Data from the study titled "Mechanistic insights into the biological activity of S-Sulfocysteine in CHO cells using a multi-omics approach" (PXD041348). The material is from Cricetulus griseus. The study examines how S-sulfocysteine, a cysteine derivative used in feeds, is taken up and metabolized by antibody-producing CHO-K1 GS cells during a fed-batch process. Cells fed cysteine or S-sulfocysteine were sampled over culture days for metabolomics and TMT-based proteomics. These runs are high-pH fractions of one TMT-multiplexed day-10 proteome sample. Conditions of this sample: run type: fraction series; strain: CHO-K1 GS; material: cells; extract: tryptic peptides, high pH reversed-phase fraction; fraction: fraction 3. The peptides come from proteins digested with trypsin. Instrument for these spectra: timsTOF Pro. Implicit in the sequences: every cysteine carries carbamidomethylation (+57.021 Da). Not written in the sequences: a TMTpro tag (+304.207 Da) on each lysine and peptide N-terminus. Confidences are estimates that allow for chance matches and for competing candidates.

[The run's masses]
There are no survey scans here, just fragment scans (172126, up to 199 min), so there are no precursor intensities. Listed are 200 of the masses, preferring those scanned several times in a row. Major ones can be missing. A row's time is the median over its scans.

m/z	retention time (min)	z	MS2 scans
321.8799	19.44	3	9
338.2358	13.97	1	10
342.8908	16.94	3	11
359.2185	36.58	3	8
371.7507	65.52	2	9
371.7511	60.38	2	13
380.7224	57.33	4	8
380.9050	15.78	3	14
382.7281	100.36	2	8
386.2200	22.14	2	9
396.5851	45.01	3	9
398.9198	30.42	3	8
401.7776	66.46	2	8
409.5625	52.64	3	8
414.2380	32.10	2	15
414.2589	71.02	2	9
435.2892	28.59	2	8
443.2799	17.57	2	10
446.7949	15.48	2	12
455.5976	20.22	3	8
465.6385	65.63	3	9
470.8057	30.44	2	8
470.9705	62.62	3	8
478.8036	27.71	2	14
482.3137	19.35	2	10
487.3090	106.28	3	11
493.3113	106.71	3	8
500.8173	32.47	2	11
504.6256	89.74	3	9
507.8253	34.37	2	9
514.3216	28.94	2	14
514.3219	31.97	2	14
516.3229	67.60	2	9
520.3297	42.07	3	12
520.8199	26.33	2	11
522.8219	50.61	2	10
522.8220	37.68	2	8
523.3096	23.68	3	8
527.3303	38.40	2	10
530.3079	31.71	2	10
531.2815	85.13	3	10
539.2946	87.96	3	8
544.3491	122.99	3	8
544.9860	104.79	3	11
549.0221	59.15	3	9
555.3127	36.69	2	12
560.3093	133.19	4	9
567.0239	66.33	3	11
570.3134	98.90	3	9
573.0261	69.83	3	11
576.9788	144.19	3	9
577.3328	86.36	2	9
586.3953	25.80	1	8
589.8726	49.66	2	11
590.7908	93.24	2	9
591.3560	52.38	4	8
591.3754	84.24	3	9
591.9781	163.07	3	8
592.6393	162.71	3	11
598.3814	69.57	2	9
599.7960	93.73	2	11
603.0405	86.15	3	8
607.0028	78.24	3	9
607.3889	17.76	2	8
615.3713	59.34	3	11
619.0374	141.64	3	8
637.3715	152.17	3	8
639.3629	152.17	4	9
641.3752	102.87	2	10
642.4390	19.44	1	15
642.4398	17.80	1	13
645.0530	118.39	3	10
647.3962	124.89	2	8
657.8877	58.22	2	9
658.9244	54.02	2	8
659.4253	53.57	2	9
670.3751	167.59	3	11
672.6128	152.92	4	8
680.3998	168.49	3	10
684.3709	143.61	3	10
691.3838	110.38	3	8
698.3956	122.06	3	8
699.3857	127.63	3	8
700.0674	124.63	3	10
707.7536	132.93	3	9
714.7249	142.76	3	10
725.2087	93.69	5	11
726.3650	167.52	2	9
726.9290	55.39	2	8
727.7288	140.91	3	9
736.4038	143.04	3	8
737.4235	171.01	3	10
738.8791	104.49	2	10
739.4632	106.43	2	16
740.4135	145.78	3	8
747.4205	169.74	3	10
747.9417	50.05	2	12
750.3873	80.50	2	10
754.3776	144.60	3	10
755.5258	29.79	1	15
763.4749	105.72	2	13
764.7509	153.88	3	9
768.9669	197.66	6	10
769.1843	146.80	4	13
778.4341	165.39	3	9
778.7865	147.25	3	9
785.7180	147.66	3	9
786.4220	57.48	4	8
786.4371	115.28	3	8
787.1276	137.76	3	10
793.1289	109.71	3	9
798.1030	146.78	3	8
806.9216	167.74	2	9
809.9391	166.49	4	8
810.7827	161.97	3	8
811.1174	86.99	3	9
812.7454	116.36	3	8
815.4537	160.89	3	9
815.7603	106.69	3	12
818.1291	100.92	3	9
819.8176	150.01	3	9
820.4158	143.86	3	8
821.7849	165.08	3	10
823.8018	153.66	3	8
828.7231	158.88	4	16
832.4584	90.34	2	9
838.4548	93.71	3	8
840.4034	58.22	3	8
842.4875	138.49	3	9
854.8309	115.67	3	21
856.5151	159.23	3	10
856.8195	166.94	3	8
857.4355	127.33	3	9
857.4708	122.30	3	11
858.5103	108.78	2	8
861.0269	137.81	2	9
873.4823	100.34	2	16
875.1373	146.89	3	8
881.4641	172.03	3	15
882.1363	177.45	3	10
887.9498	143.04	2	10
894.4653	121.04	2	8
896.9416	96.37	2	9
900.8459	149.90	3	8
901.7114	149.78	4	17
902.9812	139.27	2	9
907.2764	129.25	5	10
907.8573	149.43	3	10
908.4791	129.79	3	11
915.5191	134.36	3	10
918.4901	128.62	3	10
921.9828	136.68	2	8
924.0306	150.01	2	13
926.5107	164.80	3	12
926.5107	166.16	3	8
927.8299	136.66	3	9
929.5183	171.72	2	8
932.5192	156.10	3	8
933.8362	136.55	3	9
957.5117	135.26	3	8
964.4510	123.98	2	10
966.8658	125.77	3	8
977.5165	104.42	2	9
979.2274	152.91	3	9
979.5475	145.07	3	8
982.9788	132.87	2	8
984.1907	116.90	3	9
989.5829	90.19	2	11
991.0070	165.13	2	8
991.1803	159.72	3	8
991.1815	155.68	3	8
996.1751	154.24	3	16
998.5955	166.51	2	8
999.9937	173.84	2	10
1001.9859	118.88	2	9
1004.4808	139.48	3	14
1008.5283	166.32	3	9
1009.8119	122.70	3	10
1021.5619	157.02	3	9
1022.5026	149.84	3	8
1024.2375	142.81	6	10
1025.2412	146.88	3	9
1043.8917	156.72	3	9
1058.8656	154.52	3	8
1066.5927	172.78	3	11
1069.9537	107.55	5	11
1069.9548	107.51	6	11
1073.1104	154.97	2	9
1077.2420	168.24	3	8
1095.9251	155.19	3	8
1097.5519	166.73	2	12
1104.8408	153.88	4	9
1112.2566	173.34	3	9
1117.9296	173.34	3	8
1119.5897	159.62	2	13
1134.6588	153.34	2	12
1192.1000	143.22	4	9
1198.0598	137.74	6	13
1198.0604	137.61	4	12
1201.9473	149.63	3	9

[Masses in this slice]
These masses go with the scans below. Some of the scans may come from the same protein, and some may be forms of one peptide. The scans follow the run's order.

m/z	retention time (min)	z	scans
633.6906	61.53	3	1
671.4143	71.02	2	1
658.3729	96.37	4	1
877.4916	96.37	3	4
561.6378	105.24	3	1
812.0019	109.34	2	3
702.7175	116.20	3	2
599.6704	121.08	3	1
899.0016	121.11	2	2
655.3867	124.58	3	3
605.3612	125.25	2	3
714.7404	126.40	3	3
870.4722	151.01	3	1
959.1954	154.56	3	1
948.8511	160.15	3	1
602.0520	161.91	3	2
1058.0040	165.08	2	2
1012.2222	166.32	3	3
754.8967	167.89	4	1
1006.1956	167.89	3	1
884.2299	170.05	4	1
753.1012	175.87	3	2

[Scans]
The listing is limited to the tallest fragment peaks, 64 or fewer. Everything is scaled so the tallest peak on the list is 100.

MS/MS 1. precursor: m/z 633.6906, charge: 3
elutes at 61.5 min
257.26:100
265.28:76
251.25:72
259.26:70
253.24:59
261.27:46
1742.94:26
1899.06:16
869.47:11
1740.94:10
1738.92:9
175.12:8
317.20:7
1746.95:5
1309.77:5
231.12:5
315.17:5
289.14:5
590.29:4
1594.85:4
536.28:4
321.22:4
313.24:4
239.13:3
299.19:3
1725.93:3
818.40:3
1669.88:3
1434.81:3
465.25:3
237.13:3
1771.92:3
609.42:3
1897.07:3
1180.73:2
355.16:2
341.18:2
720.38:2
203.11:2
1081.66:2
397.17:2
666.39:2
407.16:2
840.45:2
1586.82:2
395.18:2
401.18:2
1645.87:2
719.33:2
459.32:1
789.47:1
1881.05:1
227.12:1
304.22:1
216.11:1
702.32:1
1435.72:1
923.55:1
Explained peaks:
| m/z | ion |
|---|---|
| 590.29 | y5+ |
| 719.33 | y6+ |
| 818.40 | y7+ |
| 1434.81 | y10+ |
| 465.25 | b1+ |
| 536.28 | b2+ |
| 1081.66 | b4+ |
| 1180.73 | b5+ |
| 1309.77 | b6+ |
| 1899.06 | parent+ |
Plausible peptides:
  CAIKVEQSAER | 90%
Source protein: AP-1 complex subunit beta-1-like protein (H671_1g1182, A0A061INS0)

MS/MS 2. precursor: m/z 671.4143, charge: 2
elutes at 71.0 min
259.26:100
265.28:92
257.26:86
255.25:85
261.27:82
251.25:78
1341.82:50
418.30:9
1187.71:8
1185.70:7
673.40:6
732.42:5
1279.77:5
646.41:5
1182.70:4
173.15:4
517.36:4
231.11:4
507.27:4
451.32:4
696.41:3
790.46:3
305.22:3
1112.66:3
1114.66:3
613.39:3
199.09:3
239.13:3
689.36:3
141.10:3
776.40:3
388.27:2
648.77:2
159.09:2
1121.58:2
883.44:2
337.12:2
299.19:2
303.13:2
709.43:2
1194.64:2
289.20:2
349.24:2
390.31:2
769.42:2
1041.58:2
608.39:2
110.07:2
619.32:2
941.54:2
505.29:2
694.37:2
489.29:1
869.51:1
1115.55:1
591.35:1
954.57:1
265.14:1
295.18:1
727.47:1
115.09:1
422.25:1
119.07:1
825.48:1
Explained peaks:
| m/z | ion |
|---|---|
| 451.32 | y1+ |
| 696.41 | y4+ |
| 825.48 | y5+ |
| 418.30 | b1+ |
| 517.36 | b2+ |
| 646.41 | b3+ |
| 790.46 | b5+ |
| 390.31 | a1+ |
| 1341.82 | parent+ |
Plausible peptides:
  LVESGTK | 90%
Source protein: Engulfment and cell motility 2 (Elmo2, G3H8U1)

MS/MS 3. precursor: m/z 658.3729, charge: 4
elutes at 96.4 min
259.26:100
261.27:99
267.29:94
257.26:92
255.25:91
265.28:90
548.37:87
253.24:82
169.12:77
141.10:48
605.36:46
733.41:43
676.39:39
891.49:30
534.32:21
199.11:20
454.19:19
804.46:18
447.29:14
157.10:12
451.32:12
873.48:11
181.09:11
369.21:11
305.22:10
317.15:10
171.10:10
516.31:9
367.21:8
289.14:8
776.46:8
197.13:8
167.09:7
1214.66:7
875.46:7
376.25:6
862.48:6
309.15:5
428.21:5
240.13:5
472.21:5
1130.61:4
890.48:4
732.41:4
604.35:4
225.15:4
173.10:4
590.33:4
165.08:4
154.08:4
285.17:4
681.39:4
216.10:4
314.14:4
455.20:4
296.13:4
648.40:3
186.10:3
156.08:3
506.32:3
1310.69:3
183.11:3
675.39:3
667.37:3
Explained peaks:
| m/z | ion |
|---|---|
| 451.32 | y1+ |
| 548.37 | y2+ |
| 376.25 | b1+ |
| 447.29 | b2+ |
| 534.32 | b3+ |
| 605.36 | b4+ |
| 676.39 | b5+ |
| 733.41 | b6+ |
| 804.46 | b7+ |
| 891.49 | b8+ |
| 1130.61 | b11+ |
| 516.31 | b3-H2O+ |
| 873.48 | b8-H2O+ |
| 1310.69 | b13-H2O+ |
| 506.32 | a3+ |
| 648.40 | a5+ |
| 776.46 | a7+ |
| 216.10 | int(GAS) |
| 314.14 | int(PES) |
Plausible peptides:
  AASAAGASPAATPVAPESGTIPK | 99%
Source protein: Alkylglycerone-phosphate synthase (Agps, A0A8C2LHC6)

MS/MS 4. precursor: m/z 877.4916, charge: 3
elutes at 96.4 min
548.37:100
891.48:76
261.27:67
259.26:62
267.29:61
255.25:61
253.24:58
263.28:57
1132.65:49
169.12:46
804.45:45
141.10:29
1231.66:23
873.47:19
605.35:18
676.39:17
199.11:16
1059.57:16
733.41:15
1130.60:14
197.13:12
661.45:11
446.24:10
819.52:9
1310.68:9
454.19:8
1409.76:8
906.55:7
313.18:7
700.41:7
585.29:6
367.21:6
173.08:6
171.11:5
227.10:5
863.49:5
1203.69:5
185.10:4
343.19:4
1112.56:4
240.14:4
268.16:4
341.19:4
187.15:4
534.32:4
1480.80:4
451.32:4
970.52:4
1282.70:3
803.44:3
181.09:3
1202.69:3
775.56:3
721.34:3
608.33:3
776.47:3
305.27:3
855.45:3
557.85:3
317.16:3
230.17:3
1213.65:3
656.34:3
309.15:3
Same neutral mass as scan 3, at another charge and at about the same time. The peaks in common include that scan's b4+, b5+, b6+, b7+, b8+, b11+, y1+ and y2+.
Explained peaks:
| m/z | ion |
|---|---|
| 451.32 | y1+ |
| 548.37 | y2+ |
| 661.45 | y3+ |
| 819.52 | y5+ |
| 906.55 | y6+ |
| 1132.65 | y8+ |
| 1203.69 | y9+ |
| 700.41 | y11++ |
| 534.32 | b3+ |
| 605.35 | b4+ |
| 676.39 | b5+ |
| 733.41 | b6+ |
| 804.45 | b7+ |
| 891.48 | b8+ |
| 1059.57 | b10+ |
| 1130.60 | b11+ |
| 1231.66 | b12+ |
| 873.47 | b8-H2O+ |
| 970.52 | b9-H2O+ |
| 1213.65 | b12-H2O+ |
| 1409.76 | b14-H2O+ |
| 1480.80 | b15-H2O+ |
| 863.49 | a8+ |
| 171.11 | int(VA) |
| 197.13 | int(PV) |
| 199.11 | int(TP) |
| 227.10 | int(PE) |
| 585.29 | int(PESGTI) |
Plausible peptides:
  AASAAGASPAATPVAPESGTIPK | 99%
Source protein: Alkylglycerone-phosphate synthase (Agps, A0A8C2LHC6)

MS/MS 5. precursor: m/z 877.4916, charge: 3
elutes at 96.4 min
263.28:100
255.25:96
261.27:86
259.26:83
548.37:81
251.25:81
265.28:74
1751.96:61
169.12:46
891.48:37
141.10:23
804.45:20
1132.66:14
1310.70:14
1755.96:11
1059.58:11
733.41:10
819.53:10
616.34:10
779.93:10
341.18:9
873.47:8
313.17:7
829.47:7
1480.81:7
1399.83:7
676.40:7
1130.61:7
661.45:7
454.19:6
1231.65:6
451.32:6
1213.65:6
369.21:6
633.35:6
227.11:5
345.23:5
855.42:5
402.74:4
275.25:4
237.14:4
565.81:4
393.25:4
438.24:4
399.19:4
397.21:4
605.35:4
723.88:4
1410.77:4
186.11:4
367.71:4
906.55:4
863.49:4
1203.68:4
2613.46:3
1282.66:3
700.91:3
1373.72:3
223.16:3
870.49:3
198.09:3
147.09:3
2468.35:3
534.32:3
The same precursor as scan 4 and at about the same time. The peaks in common include scan 4's b12+, y1+, y2+, y3+, y5+, y6+, y8+ and y9+.
Explained peaks:
| m/z | ion |
|---|---|
| 451.32 | y1+ |
| 548.37 | y2+ |
| 661.45 | y3+ |
| 819.53 | y5+ |
| 906.55 | y6+ |
| 1132.66 | y8+ |
| 1203.68 | y9+ |
| 870.49 | y15++ |
| 534.32 | b3+ |
| 605.35 | b4+ |
| 676.40 | b5+ |
| 733.41 | b6+ |
| 804.45 | b7+ |
| 891.48 | b8+ |
| 1059.58 | b10+ |
| 1130.61 | b11+ |
| 1231.65 | b12+ |
| 873.47 | b8-H2O+ |
| 1213.65 | b12-H2O+ |
| 1310.70 | b13-H2O+ |
| 1480.81 | b15-H2O+ |
| 863.49 | a8+ |
| 341.18 | int(PAAT) |
| 397.21 | int(VAPE) |
Plausible peptides:
  AASAAGASPAATPVAPESGTIPK | 99%
Source protein: Alkylglycerone-phosphate synthase (Agps, A0A8C2LHC6)

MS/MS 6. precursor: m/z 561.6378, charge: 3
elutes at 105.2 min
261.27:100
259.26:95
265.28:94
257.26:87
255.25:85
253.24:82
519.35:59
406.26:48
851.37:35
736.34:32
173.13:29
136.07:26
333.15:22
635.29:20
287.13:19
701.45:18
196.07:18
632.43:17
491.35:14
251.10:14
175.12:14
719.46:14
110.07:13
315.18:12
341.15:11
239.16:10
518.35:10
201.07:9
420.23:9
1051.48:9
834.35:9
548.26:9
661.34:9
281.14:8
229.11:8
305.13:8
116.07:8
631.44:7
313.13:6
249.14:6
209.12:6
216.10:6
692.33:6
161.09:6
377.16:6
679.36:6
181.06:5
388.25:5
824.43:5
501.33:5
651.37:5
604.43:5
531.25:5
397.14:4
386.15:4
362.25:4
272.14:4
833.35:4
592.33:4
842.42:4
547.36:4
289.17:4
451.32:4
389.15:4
Explained peaks:
| m/z | ion |
|---|---|
| 548.26 | y4+ |
| 635.29 | y5+ |
| 736.34 | y6+ |
| 851.37 | y7+ |
| 1051.48 | y9+ |
| 406.26 | b1+ |
| 519.35 | b2+ |
| 632.43 | b3+ |
| 719.46 | b4+ |
| 272.14 | y2-NH3+ |
| 833.35 | y7-H2O+ |
| 701.45 | b4-H2O+ |
| 491.35 | a2+ |
| 604.43 | a3+ |
Plausible peptides:
  TIISLDTSQMNR | 99%
Source protein: Alkylglycerone-phosphate synthase (Agps, A0A8C2LHC6)

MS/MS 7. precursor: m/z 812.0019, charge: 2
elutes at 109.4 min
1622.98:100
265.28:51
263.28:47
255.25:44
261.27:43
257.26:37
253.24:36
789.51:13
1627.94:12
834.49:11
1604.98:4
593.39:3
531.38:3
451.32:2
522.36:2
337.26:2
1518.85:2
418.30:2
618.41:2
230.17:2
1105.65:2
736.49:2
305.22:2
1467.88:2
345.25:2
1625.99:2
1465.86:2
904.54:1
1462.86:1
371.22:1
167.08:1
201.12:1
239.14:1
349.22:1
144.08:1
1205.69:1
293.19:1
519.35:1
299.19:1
Explained peaks:
| m/z | ion |
|---|---|
| 451.32 | y1+ |
| 522.36 | y2+ |
| 593.39 | y3+ |
| 789.51 | y5+ |
| 904.54 | y6+ |
| 1205.69 | y9+ |
| 418.30 | b1+ |
| 531.38 | b2+ |
| 618.41 | b3+ |
| 834.49 | b5+ |
| 1622.98 | parent+ |
| 305.22 | intact tag |
Plausible peptides:
  LLSTDPVAAK | 90%
Source protein: AP-1 complex subunit beta-1-like protein (H671_1g1182, A0A061INS0)

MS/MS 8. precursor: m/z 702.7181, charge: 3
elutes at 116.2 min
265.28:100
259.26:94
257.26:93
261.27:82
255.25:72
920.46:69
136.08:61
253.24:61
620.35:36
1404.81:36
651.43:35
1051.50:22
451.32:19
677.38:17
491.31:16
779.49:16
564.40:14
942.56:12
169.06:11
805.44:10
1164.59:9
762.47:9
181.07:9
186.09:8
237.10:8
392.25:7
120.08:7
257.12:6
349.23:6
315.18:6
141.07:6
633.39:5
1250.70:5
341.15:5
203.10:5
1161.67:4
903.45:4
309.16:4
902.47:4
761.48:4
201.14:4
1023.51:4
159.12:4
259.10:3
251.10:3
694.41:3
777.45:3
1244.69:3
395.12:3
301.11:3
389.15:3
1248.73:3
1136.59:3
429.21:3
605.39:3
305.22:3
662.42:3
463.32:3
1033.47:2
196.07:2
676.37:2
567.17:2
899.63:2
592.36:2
Explained peaks:
| m/z | ion |
|---|---|
| 451.32 | y1+ |
| 564.40 | y2+ |
| 651.43 | y3+ |
| 779.49 | y4+ |
| 942.56 | y5+ |
| 392.25 | b1+ |
| 491.31 | b2+ |
| 620.35 | b3+ |
| 677.38 | b4+ |
| 805.44 | b5+ |
| 920.46 | b6+ |
| 1051.50 | b7+ |
| 1164.59 | b8+ |
| 761.48 | y4-H2O+ |
| 762.47 | y4-NH3+ |
| 903.45 | b6-NH3+ |
| 463.32 | a2+ |
| 592.36 | a3+ |
| 777.45 | a5+ |
| 1023.51 | a7+ |
| 1136.59 | a8+ |
| 301.11 | int(GQD) |
| 136.08 | imm. Y |
| 305.22 | intact tag |
Plausible peptides:
  SVEGQDMLYQSLK | 99%
Source protein: AP-1 complex subunit beta-1-like protein (H671_1g1182, A0A061INS0)

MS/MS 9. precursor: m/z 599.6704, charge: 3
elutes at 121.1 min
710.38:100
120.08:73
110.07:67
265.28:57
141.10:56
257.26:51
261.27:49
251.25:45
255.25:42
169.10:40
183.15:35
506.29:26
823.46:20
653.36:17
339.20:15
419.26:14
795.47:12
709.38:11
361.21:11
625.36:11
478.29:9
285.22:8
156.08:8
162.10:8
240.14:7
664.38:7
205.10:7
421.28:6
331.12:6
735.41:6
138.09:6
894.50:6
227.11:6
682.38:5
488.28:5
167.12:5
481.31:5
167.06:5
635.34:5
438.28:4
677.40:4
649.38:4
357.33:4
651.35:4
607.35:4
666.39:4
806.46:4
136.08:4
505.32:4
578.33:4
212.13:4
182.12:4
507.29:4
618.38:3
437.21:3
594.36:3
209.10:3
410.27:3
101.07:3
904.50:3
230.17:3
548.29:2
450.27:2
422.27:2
Explained peaks:
| m/z | ion |
|---|---|
| 227.11 | y2+ |
| 664.38 | y6+ |
| 735.41 | y7+ |
| 806.46 | y8+ |
| 419.26 | b1+ |
| 506.29 | b2+ |
| 653.36 | b3+ |
| 710.38 | b4+ |
| 823.46 | b5+ |
| 894.50 | b6+ |
| 209.10 | y2-H2O+ |
| 437.21 | y4-NH3+ |
| 488.28 | b2-H2O+ |
| 635.34 | b3-H2O+ |
| 478.29 | a2+ |
| 625.36 | a3+ |
| 795.47 | a5+ |
| 339.20 | int(PLQ) |
| 578.33 | int(PAAPLQ) |
| 101.07 | imm. Q |
| 110.07 | imm. H |
| 120.08 | imm. F |
Plausible peptides:
  NSFGLAPAAPLQVHA | 99%
Source protein: AP-1 complex subunit beta-1-like protein (H671_1g1182, A0A061INS0)

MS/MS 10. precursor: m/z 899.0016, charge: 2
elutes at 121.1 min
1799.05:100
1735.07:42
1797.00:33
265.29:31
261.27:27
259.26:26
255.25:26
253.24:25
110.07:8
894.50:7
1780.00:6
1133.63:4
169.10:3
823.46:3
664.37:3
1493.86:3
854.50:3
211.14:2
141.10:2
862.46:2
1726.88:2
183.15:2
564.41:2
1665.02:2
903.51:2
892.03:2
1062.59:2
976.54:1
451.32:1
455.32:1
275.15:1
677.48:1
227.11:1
Same neutral mass as scan 9, in a different charge state and at about the same time. Recurring here: that scan's b5+, b6+, y2+ and y6+.
Explained peaks:
| m/z | ion |
|---|---|
| 227.11 | y2+ |
| 664.37 | y6+ |
| 903.51 | y9+ |
| 823.46 | b5+ |
| 894.50 | b6+ |
| 1062.59 | b8+ |
| 1133.63 | b9+ |
| 1797.00 | parent+ |
| 110.07 | imm. H |
Plausible peptides:
  NSFGLAPAAPLQVHA | 90%
Source protein: AP-1 complex subunit beta-1-like protein (H671_1g1182, A0A061INS0)

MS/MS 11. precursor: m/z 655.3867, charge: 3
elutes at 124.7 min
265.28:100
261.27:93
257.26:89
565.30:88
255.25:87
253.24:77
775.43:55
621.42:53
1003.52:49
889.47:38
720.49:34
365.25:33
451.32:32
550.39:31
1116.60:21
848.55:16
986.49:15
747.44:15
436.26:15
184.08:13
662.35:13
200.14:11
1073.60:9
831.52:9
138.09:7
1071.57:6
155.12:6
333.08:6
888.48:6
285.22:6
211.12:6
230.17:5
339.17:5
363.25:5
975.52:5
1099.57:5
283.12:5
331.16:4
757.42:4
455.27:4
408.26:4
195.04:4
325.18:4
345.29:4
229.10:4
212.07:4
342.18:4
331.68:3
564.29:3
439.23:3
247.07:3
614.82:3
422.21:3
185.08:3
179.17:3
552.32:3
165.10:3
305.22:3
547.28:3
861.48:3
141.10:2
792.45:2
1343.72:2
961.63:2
Explained peaks:
| m/z | ion |
|---|---|
| 451.32 | y1+ |
| 550.39 | y2+ |
| 621.42 | y3+ |
| 720.49 | y4+ |
| 848.55 | y5+ |
| 961.63 | y6+ |
| 436.26 | b1+ |
| 565.30 | b2+ |
| 662.35 | b3+ |
| 775.43 | b4+ |
| 889.47 | b5+ |
| 1003.52 | b6+ |
| 1116.60 | b7+ |
| 1343.72 | b9+ |
| 831.52 | y5-NH3+ |
| 547.28 | b2-H2O+ |
| 757.42 | b4-H2O+ |
| 986.49 | b6-NH3+ |
| 1099.57 | b7-NH3+ |
| 408.26 | a1+ |
| 747.44 | a4+ |
| 861.48 | a5+ |
| 975.52 | a6+ |
| 342.18 | int(LNN) |
| 439.23 | int(PLNN) |
Plausible peptides:
  MEPLNNLQVAVK | 99%
Source protein: AP-1 complex subunit beta-1-like protein (H671_1g1182, A0A061INS0)

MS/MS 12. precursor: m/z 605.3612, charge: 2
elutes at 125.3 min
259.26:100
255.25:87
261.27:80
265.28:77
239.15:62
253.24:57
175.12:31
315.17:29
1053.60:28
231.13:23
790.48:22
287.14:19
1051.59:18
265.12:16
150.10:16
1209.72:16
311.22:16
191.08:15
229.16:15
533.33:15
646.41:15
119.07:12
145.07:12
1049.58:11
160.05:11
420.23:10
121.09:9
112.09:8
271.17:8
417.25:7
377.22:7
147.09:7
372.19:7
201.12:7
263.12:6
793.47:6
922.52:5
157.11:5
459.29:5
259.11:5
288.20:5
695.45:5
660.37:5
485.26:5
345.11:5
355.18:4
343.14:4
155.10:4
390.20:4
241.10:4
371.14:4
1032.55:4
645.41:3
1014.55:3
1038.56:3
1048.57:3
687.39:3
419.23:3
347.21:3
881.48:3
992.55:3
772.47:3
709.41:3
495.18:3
Explained peaks:
| m/z | ion |
|---|---|
| 175.12 | y1+ |
| 288.20 | y2+ |
| 417.25 | y3+ |
| 790.48 | y6+ |
| 420.23 | b1+ |
| 533.33 | b2+ |
| 646.41 | b3+ |
| 793.47 | b4+ |
| 922.52 | b5+ |
| 271.17 | y2-NH3+ |
| 660.37 | y5-NH3+ |
| 772.47 | y6-H2O+ |
| 1209.72 | parent+ |
| 112.09 | imm. R-NH3 |
Plausible peptides:
  DIIFELR | 85%
Source protein: Engulfment and cell motility 2 (Elmo2, G3H8U1)

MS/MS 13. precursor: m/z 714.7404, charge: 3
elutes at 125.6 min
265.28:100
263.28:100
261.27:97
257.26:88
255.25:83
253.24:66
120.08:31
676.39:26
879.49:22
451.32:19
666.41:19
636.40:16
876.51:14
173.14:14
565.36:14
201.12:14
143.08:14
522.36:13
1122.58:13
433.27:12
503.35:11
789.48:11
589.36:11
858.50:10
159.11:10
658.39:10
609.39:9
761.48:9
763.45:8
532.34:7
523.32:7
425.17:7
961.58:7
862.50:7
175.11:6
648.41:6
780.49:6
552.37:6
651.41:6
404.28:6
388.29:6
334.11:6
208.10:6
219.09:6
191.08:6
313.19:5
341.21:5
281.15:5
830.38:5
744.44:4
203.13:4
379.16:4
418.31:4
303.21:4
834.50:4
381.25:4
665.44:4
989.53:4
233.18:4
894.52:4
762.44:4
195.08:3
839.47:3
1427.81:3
Explained peaks:
| m/z | ion |
|---|---|
| 451.32 | y1+ |
| 565.36 | y2+ |
| 666.41 | y3+ |
| 433.27 | b1+ |
| 532.34 | b2+ |
| 589.36 | b3+ |
| 676.39 | b4+ |
| 789.48 | b5+ |
| 876.51 | b6+ |
| 1122.58 | b8+ |
| 761.48 | y4-H2O+ |
| 858.50 | b6-H2O+ |
Plausible peptides:
  QVGSISMDLQLTNK | 99%
Source protein: AP-1 complex subunit beta-1-like protein (H671_1g1182, A0A061INS0)

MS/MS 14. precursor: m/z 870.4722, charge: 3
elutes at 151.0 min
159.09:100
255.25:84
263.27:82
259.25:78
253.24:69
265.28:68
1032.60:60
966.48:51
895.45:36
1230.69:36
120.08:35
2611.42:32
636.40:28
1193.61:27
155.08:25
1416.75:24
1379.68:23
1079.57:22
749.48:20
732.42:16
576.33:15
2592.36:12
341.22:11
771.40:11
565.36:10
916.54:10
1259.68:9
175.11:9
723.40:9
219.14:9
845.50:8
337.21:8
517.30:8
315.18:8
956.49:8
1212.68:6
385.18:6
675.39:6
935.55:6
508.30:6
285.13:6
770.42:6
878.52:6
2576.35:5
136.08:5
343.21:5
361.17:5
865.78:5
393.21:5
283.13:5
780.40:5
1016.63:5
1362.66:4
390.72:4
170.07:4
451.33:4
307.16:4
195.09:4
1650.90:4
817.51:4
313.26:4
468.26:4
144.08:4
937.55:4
Explained peaks:
| m/z | ion |
|---|---|
| 565.36 | y2+ |
| 636.40 | y3+ |
| 749.48 | y4+ |
| 878.52 | y5+ |
| 935.55 | y6+ |
| 1032.60 | y7+ |
| 1230.69 | y9+ |
| 1416.75 | y10+ |
| 576.33 | b3+ |
| 723.40 | b4+ |
| 895.45 | b6+ |
| 966.48 | b7+ |
| 1079.57 | b8+ |
| 1193.61 | b9+ |
| 1379.68 | b10+ |
| 508.30 | y7-NH3++ |
| 1212.68 | y9-H2O+ |
| 1362.66 | b10-NH3+ |
| 155.08 | int(PG) |
| 385.18 | int(WPT) |
| 120.08 | imm. F |
| 159.09 | imm. W |
Plausible peptides:
  VGDFGDAINWPTPGEIANK | 90%
Source protein: LOW QUALITY PROTEIN: la-related protein 1 isoform X2 (Larp1, A0A8C2MEK4)

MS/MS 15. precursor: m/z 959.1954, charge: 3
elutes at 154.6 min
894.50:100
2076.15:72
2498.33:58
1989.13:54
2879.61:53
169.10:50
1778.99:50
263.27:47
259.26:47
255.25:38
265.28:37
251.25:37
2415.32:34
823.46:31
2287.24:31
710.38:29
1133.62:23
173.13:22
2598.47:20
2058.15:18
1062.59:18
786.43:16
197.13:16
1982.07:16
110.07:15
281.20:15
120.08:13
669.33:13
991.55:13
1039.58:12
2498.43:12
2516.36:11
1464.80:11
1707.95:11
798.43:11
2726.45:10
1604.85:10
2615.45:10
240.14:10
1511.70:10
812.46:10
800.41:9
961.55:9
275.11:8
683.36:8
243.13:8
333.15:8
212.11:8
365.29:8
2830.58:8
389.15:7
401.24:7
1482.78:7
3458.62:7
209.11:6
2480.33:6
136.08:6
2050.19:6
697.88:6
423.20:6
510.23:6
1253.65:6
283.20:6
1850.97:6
Against scan 9, the neutral mass is about 1078.57 Da heavier. Recurring here: scan 9's b4+, b5+ and b6+.
Explained peaks:
| m/z | ion |
|---|---|
| 800.41 | y7+ |
| 1982.07 | y19+ |
| 710.38 | b4+ |
| 823.46 | b5+ |
| 894.50 | b6+ |
| 991.55 | b7+ |
| 1062.59 | b8+ |
| 1133.62 | b9+ |
| 1707.95 | b14+ |
| 1778.99 | b15+ |
| 1989.13 | b17+ |
| 2076.15 | b18+ |
| 2287.24 | b20+ |
| 2415.32 | b21+ |
| 2516.36 | b22+ |
| 2615.45 | b23+ |
| 243.13 | y2-H2O+ |
| 2058.15 | b18-H2O+ |
| 2498.33 | b22-H2O+ |
| 2726.45 | b24-H2O+ |
| 169.10 | int(AP) |
| 240.14 | int(APA) |
| 120.08 | imm. F |
Plausible peptides:
  NSFGLAPAAPLQVHAPLSPNQTVEL | 99%
Source protein: AP-1 complex subunit beta-1-like protein (H671_1g1182, A0A061INS0)

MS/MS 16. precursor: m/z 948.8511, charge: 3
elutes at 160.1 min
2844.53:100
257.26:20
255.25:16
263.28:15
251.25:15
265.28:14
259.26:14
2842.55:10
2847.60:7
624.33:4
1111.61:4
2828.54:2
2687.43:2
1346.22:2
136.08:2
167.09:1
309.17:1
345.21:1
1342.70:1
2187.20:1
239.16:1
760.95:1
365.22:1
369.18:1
Explained peaks:
| m/z | ion |
|---|---|
| 624.33 | b3+ |
| 2844.53 | parent+ |
Plausible peptides:
  GFDPNQLSVATLLFEGDREK | 60%
Source protein: Alkylglycerone-phosphate synthase (Agps, A0A8C2LHC6), if the peptide is right

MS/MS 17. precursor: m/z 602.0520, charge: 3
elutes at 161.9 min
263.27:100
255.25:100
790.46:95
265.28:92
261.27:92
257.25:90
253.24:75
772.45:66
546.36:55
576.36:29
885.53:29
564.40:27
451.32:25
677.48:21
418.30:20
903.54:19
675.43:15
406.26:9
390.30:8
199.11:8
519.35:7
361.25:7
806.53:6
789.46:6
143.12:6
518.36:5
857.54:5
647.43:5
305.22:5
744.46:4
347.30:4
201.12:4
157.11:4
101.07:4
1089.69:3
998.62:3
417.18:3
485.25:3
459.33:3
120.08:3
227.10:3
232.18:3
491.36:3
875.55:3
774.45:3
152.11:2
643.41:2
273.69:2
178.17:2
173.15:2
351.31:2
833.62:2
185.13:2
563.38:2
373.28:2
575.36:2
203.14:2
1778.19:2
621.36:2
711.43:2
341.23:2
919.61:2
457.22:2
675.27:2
Explained peaks:
| m/z | ion |
|---|---|
| 451.32 | y1+ |
| 564.40 | y2+ |
| 677.48 | y3+ |
| 806.53 | y4+ |
| 919.61 | y5+ |
| 418.30 | b1+ |
| 546.36 | b2+ |
| 643.41 | b3+ |
| 772.45 | b4+ |
| 885.53 | b5+ |
| 998.62 | b6+ |
| 390.30 | a1+ |
| 518.36 | a2+ |
| 744.46 | a4+ |
| 857.54 | a5+ |
Plausible peptides:
  IQPEILELIK | 99%
Source protein: Engulfment and cell motility 2 (Elmo2, G3H8U1)

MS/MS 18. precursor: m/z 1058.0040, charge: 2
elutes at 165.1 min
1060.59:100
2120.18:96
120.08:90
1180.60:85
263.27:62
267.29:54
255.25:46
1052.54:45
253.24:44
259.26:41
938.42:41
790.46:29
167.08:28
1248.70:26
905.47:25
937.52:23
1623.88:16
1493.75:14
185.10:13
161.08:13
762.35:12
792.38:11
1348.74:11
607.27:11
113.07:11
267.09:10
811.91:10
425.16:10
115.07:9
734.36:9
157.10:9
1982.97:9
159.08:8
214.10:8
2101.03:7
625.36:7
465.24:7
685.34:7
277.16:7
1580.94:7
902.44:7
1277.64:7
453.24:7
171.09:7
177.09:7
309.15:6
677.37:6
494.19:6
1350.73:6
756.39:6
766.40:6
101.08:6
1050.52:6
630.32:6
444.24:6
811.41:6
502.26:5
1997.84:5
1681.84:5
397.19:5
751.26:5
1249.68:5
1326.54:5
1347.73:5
Explained peaks:
| m/z | ion |
|---|---|
| 494.19 | y4+ |
| 677.37 | b4+ |
| 790.46 | b5+ |
| 937.52 | b6+ |
| 1248.70 | b9+ |
| 1347.73 | b10+ |
| 120.08 | imm. F |
Plausible peptides:
  DVSALFPDVVNCMQTD | 40%
Source protein: AP-1 complex subunit beta-1-like protein (H671_1g1182, A0A061INS0), if the peptide is right

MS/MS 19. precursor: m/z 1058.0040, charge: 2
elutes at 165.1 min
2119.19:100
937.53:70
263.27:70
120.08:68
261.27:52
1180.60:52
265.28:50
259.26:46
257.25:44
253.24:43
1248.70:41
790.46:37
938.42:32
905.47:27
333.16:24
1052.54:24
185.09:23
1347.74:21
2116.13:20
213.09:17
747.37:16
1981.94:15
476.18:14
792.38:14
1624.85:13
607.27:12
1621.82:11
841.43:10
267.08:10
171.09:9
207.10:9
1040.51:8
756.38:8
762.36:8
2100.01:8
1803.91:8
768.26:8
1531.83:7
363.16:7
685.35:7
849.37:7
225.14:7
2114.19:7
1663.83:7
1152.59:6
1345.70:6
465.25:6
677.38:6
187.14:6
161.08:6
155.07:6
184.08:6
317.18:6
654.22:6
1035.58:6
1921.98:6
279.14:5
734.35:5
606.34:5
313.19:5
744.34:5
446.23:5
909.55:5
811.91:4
Explained peaks:
| m/z | ion |
|---|---|
| 654.22 | y5+ |
| 768.26 | y6+ |
| 606.34 | b3+ |
| 677.38 | b4+ |
| 790.46 | b5+ |
| 937.53 | b6+ |
| 1347.74 | b10+ |
| 1621.82 | b12+ |
| 1981.94 | b15+ |
| 476.18 | y4-H2O+ |
| 120.08 | imm. F |
Plausible peptides:
  DVSALFPDVVNCMQTD | 99%
Source protein: AP-1 complex subunit beta-1-like protein (H671_1g1182, A0A061INS0)

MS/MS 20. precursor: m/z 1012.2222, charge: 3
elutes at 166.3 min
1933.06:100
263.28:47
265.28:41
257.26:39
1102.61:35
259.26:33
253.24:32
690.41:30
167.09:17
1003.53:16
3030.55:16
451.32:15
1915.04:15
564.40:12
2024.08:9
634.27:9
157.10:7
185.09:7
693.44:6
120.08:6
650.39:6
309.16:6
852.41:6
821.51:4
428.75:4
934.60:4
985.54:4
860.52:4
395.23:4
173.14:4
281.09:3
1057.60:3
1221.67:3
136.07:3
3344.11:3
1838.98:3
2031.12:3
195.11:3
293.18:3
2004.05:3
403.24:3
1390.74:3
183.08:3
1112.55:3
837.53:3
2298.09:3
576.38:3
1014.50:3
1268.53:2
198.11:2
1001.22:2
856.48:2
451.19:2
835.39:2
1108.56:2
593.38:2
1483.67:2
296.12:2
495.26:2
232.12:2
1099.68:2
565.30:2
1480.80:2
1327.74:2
Explained peaks:
| m/z | ion |
|---|---|
| 451.32 | y1+ |
| 564.40 | y2+ |
| 693.44 | y3+ |
| 821.51 | y4+ |
| 934.60 | y5+ |
| 1933.06 | y14+ |
| 690.41 | b4+ |
| 1003.53 | b7+ |
| 1102.61 | b8+ |
| 1838.98 | b15+ |
| 1915.04 | y14-H2O+ |
| 856.48 | b6-H2O+ |
| 985.54 | b7-H2O+ |
| 185.09 | int(PS) |
| 395.23 | int(PPSL) |
| 120.08 | imm. F |
Plausible peptides:
  ASLNPSEVPPSLVNEDFLQELK | 90%
Source protein: Alkylglycerone-phosphate synthase (Agps, A0A8C2LHC6)

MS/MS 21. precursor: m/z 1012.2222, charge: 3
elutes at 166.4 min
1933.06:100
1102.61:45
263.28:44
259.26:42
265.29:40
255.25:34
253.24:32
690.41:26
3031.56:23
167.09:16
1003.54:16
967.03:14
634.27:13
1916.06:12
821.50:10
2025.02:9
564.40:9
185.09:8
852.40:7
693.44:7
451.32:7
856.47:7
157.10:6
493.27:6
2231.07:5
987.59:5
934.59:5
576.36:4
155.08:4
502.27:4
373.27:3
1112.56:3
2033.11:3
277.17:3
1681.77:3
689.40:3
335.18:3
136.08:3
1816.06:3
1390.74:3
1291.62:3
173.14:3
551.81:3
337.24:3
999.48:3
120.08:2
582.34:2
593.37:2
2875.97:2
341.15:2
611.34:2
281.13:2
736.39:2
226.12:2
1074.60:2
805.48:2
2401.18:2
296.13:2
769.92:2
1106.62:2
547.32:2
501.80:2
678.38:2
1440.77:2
The same precursor as scan 20 and at about the same time. Recurring here: that scan's b7+, b8+, y1+, y2+, y3+, y4+, y5+ and y14+.
Explained peaks:
| m/z | ion |
|---|---|
| 451.32 | y1+ |
| 564.40 | y2+ |
| 693.44 | y3+ |
| 821.50 | y4+ |
| 934.59 | y5+ |
| 769.92 | y10++ |
| 1933.06 | y14+ |
| 967.03 | y14++ |
| 576.36 | b3+ |
| 690.41 | b4+ |
| 1003.54 | b7+ |
| 1102.61 | b8+ |
| 856.47 | b6-H2O+ |
| 1074.60 | a8+ |
| 120.08 | imm. F |
Plausible peptides:
  ASLNPSEVPPSLVNEDFLQELK | 90%
Source protein: Alkylglycerone-phosphate synthase (Agps, A0A8C2LHC6)

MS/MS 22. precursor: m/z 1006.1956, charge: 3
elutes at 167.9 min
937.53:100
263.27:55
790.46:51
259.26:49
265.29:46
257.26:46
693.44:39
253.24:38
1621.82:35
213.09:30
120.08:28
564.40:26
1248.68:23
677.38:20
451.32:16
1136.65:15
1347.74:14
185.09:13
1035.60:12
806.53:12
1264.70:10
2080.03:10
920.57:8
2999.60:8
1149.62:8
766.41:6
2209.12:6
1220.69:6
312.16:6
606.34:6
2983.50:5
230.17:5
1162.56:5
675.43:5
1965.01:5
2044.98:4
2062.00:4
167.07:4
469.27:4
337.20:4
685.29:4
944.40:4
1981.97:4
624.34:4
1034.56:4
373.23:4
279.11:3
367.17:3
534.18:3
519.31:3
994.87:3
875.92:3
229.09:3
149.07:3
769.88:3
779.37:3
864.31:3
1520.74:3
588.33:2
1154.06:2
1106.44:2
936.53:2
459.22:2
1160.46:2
Against scan 19, the neutral mass is about 901.57 Da heavier. The peaks in common include scan 19's b3+, b4+, b5+, b6+, b10+, b12+ and b15+.
Explained peaks:
| m/z | ion |
|---|---|
| 451.32 | y1+ |
| 564.40 | y2+ |
| 693.44 | y3+ |
| 806.53 | y4+ |
| 920.57 | y5+ |
| 1035.60 | y6+ |
| 1136.65 | y7+ |
| 1264.70 | y8+ |
| 2080.03 | y15+ |
| 519.31 | b2+ |
| 606.34 | b3+ |
| 677.38 | b4+ |
| 790.46 | b5+ |
| 937.53 | b6+ |
| 1149.62 | b8+ |
| 1248.68 | b9+ |
| 1347.74 | b10+ |
| 1621.82 | b12+ |
| 1981.97 | b15+ |
| 675.43 | y3-H2O+ |
| 624.34 | y8-NH3++ |
| 769.88 | y10-NH3++ |
| 2062.00 | y15-H2O+ |
| 2209.12 | y16-H2O+ |
| 588.33 | b3-H2O+ |
| 1220.69 | a9+ |
| 213.09 | int(PD) |
| 312.16 | int(PDV) |
| 459.22 | int(FPDV) |
| 534.18 | int(NCMQ) |
| 685.29 | int(PDVVNC) |
| 120.08 | imm. F |
Plausible peptides:
  DVSALFPDVVNCMQTDNLELK | 99%
Source protein: AP-1 complex subunit beta-1-like protein (H671_1g1182, A0A061INS0)

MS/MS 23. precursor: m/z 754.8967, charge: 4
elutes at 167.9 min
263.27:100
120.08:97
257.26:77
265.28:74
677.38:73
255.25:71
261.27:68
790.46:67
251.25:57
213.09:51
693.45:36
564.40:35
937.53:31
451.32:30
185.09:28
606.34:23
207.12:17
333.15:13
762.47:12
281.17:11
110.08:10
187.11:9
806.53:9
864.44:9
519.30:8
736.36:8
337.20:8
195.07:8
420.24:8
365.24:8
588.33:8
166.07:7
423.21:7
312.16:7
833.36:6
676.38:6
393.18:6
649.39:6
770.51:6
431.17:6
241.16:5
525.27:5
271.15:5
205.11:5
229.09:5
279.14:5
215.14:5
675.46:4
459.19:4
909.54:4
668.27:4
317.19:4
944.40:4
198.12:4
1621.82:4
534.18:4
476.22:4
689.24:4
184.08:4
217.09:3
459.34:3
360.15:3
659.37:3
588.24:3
Same neutral mass as scan 22, in a different charge state and at about the same time. Shared peaks include scan 22's b4+, b5+, b6+, b12+, y1+, y2+, y3+ and y4+.
Explained peaks:
| m/z | ion |
|---|---|
| 451.32 | y1+ |
| 564.40 | y2+ |
| 693.45 | y3+ |
| 806.53 | y4+ |
| 420.24 | b1+ |
| 519.30 | b2+ |
| 606.34 | b3+ |
| 677.38 | b4+ |
| 790.46 | b5+ |
| 937.53 | b6+ |
| 1621.82 | b12+ |
| 588.33 | b3-H2O+ |
| 659.37 | b4-H2O+ |
| 762.47 | a5+ |
| 909.54 | a6+ |
| 312.16 | int(PDV) |
| 525.27 | int(PDVVN) |
| 534.18 | int(NCMQ) |
| 120.08 | imm. F |
Plausible peptides:
  DVSALFPDVVNCMQTDNLELK | 99%
Source protein: AP-1 complex subunit beta-1-like protein (H671_1g1182, A0A061INS0)

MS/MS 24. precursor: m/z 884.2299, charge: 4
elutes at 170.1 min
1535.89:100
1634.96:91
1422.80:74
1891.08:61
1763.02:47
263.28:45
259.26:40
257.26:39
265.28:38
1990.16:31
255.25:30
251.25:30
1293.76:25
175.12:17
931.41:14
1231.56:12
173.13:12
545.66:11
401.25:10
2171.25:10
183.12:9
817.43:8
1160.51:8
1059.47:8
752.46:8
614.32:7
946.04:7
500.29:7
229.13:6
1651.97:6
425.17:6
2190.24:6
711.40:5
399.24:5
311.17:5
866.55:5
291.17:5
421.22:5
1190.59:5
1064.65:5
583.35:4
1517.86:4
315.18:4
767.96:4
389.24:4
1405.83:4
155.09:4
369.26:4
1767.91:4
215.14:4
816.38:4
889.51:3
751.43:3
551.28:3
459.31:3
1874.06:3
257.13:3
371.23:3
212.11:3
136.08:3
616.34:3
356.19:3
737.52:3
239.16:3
Explained peaks:
| m/z | ion |
|---|---|
| 175.12 | y1+ |
| 500.29 | y4+ |
| 614.32 | y5+ |
| 816.38 | y7+ |
| 931.41 | y8+ |
| 1059.47 | y9+ |
| 1160.51 | y10+ |
| 1231.56 | y11+ |
| 737.52 | b1+ |
| 369.26 | b1++ |
| 1064.65 | b4+ |
| 583.35 | b5++ |
| 1293.76 | b6+ |
| 1422.80 | b7+ |
| 1535.89 | b8+ |
| 1634.96 | b9+ |
| 1763.02 | b10+ |
| 1891.08 | b11+ |
| 946.04 | b11++ |
| 1990.16 | b12+ |
| 2190.24 | b14+ |
| 459.31 | b3-H2O++ |
| 1517.86 | b8-H2O+ |
| 1874.06 | b11-NH3+ |
| 257.13 | int(QQ) |
| 356.19 | int(VQQ) |
Plausible peptides:
  KPTETQELVQQVLSLATQDSDNPDLR | 99%
Source protein: AP-1 complex subunit beta-1-like protein (H671_1g1182, A0A061INS0)

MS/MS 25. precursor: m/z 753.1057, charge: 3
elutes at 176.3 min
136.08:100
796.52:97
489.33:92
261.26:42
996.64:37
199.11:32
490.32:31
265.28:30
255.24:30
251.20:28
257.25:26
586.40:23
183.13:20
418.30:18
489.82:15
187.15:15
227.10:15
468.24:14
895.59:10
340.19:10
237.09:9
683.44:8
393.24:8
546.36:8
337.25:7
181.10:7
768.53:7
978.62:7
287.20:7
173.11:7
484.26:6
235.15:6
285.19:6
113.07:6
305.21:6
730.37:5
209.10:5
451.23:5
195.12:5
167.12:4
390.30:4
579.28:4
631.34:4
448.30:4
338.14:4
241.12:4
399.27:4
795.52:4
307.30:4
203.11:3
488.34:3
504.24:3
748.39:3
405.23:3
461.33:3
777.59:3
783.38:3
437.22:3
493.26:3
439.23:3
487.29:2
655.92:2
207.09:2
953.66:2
Explained peaks:
| m/z | ion |
|---|---|
| 748.39 | y6+ |
| 418.30 | b1+ |
| 489.33 | b2+ |
| 683.44 | b4+ |
| 796.52 | b5+ |
| 895.59 | b6+ |
| 996.64 | b7+ |
| 730.37 | y6-H2O+ |
| 978.62 | b7-H2O+ |
| 390.30 | a1+ |
| 461.33 | a2+ |
| 768.53 | a5+ |
| 227.10 | int(EP) |
| 340.19 | int(PEL) |
| 468.24 | int(PELQ) |
| 136.08 | imm. Y |
| 305.21 | intact tag |
Plausible peptides:
  LAPPLVTLLSAEPELQYV | 90%
Source protein: AP-1 complex subunit beta-1-like protein (H671_1g1182, A0A061INS0)

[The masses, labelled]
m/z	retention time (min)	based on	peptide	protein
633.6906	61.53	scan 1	CAIKVEQSAER	AP-1 complex subunit beta-1-like protein (A0A061INS0)
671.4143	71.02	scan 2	LVESGTK	Elmo2
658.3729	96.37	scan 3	AASAAGASPAATPVAPESGTIPK	Agps
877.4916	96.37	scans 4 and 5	AASAAGASPAATPVAPESGTIPK	Agps
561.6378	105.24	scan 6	TIISLDTSQMNR	Agps
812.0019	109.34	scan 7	LLSTDPVAAK	AP-1 complex subunit beta-1-like protein (A0A061INS0)
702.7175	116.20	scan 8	SVEGQDMLYQSLK	AP-1 complex subunit beta-1-like protein (A0A061INS0)
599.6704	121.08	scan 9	NSFGLAPAAPLQVHA	AP-1 complex subunit beta-1-like protein (A0A061INS0)
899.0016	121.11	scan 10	NSFGLAPAAPLQVHA	AP-1 complex subunit beta-1-like protein (A0A061INS0)
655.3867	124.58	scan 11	MEPLNNLQVAVK	AP-1 complex subunit beta-1-like protein (A0A061INS0)
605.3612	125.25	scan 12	DIIFELR	Elmo2
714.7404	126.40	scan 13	QVGSISMDLQLTNK	AP-1 complex subunit beta-1-like protein (A0A061INS0)
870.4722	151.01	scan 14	VGDFGDAINWPTPGEIANK	Larp1
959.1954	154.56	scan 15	NSFGLAPAAPLQVHAPLSPNQTVEL	AP-1 complex subunit beta-1-like protein (A0A061INS0)
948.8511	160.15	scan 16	GFDPNQLSVATLLFEGDREK (uncertain)	Agps, if the peptide is right
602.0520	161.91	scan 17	IQPEILELIK	Elmo2
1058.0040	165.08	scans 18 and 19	DVSALFPDVVNCMQTD	AP-1 complex subunit beta-1-like protein (A0A061INS0)
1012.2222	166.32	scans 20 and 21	ASLNPSEVPPSLVNEDFLQELK	Agps
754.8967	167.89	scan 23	DVSALFPDVVNCMQTDNLELK	AP-1 complex subunit beta-1-like protein (A0A061INS0)
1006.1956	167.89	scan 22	DVSALFPDVVNCMQTDNLELK	AP-1 complex subunit beta-1-like protein (A0A061INS0)
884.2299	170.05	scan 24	KPTETQELVQQVLSLATQDSDNPDLR	AP-1 complex subunit beta-1-like protein (A0A061INS0)
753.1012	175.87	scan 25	LAPPLVTLLSAEPELQYV	AP-1 complex subunit beta-1-like protein (A0A061INS0)

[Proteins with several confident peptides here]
- Scans 1, 7, 8, 9, 10, 11, 13, 15, 19, 22, 23, 24 and 25: 11 peptides of AP-1 complex subunit beta-1-like protein (H671_1g1182, A0A061INS0). These scans cover residues 46-66, 284-301, 383-393, 498-523, 532-541, 741-754, 769-793, 806-817 and 889-901 of its 1159 residues. Scan 18 may belong here too.
- Scans 2, 12 and 17: 3 peptides of Engulfment and cell motility 2 (Elmo2, G3H8U1). These scans cover residues 132-138, 314-320 and 533-542 of its 720 residues.
- Scans 3, 4, 5, 6, 20 and 21: 3 peptides of Alkylglycerone-phosphate synthase (Agps, A0A8C2LHC6). These scans cover residues 75-97, 160-181 and 266-277 of its 670 residues. Scan 16 may belong here too.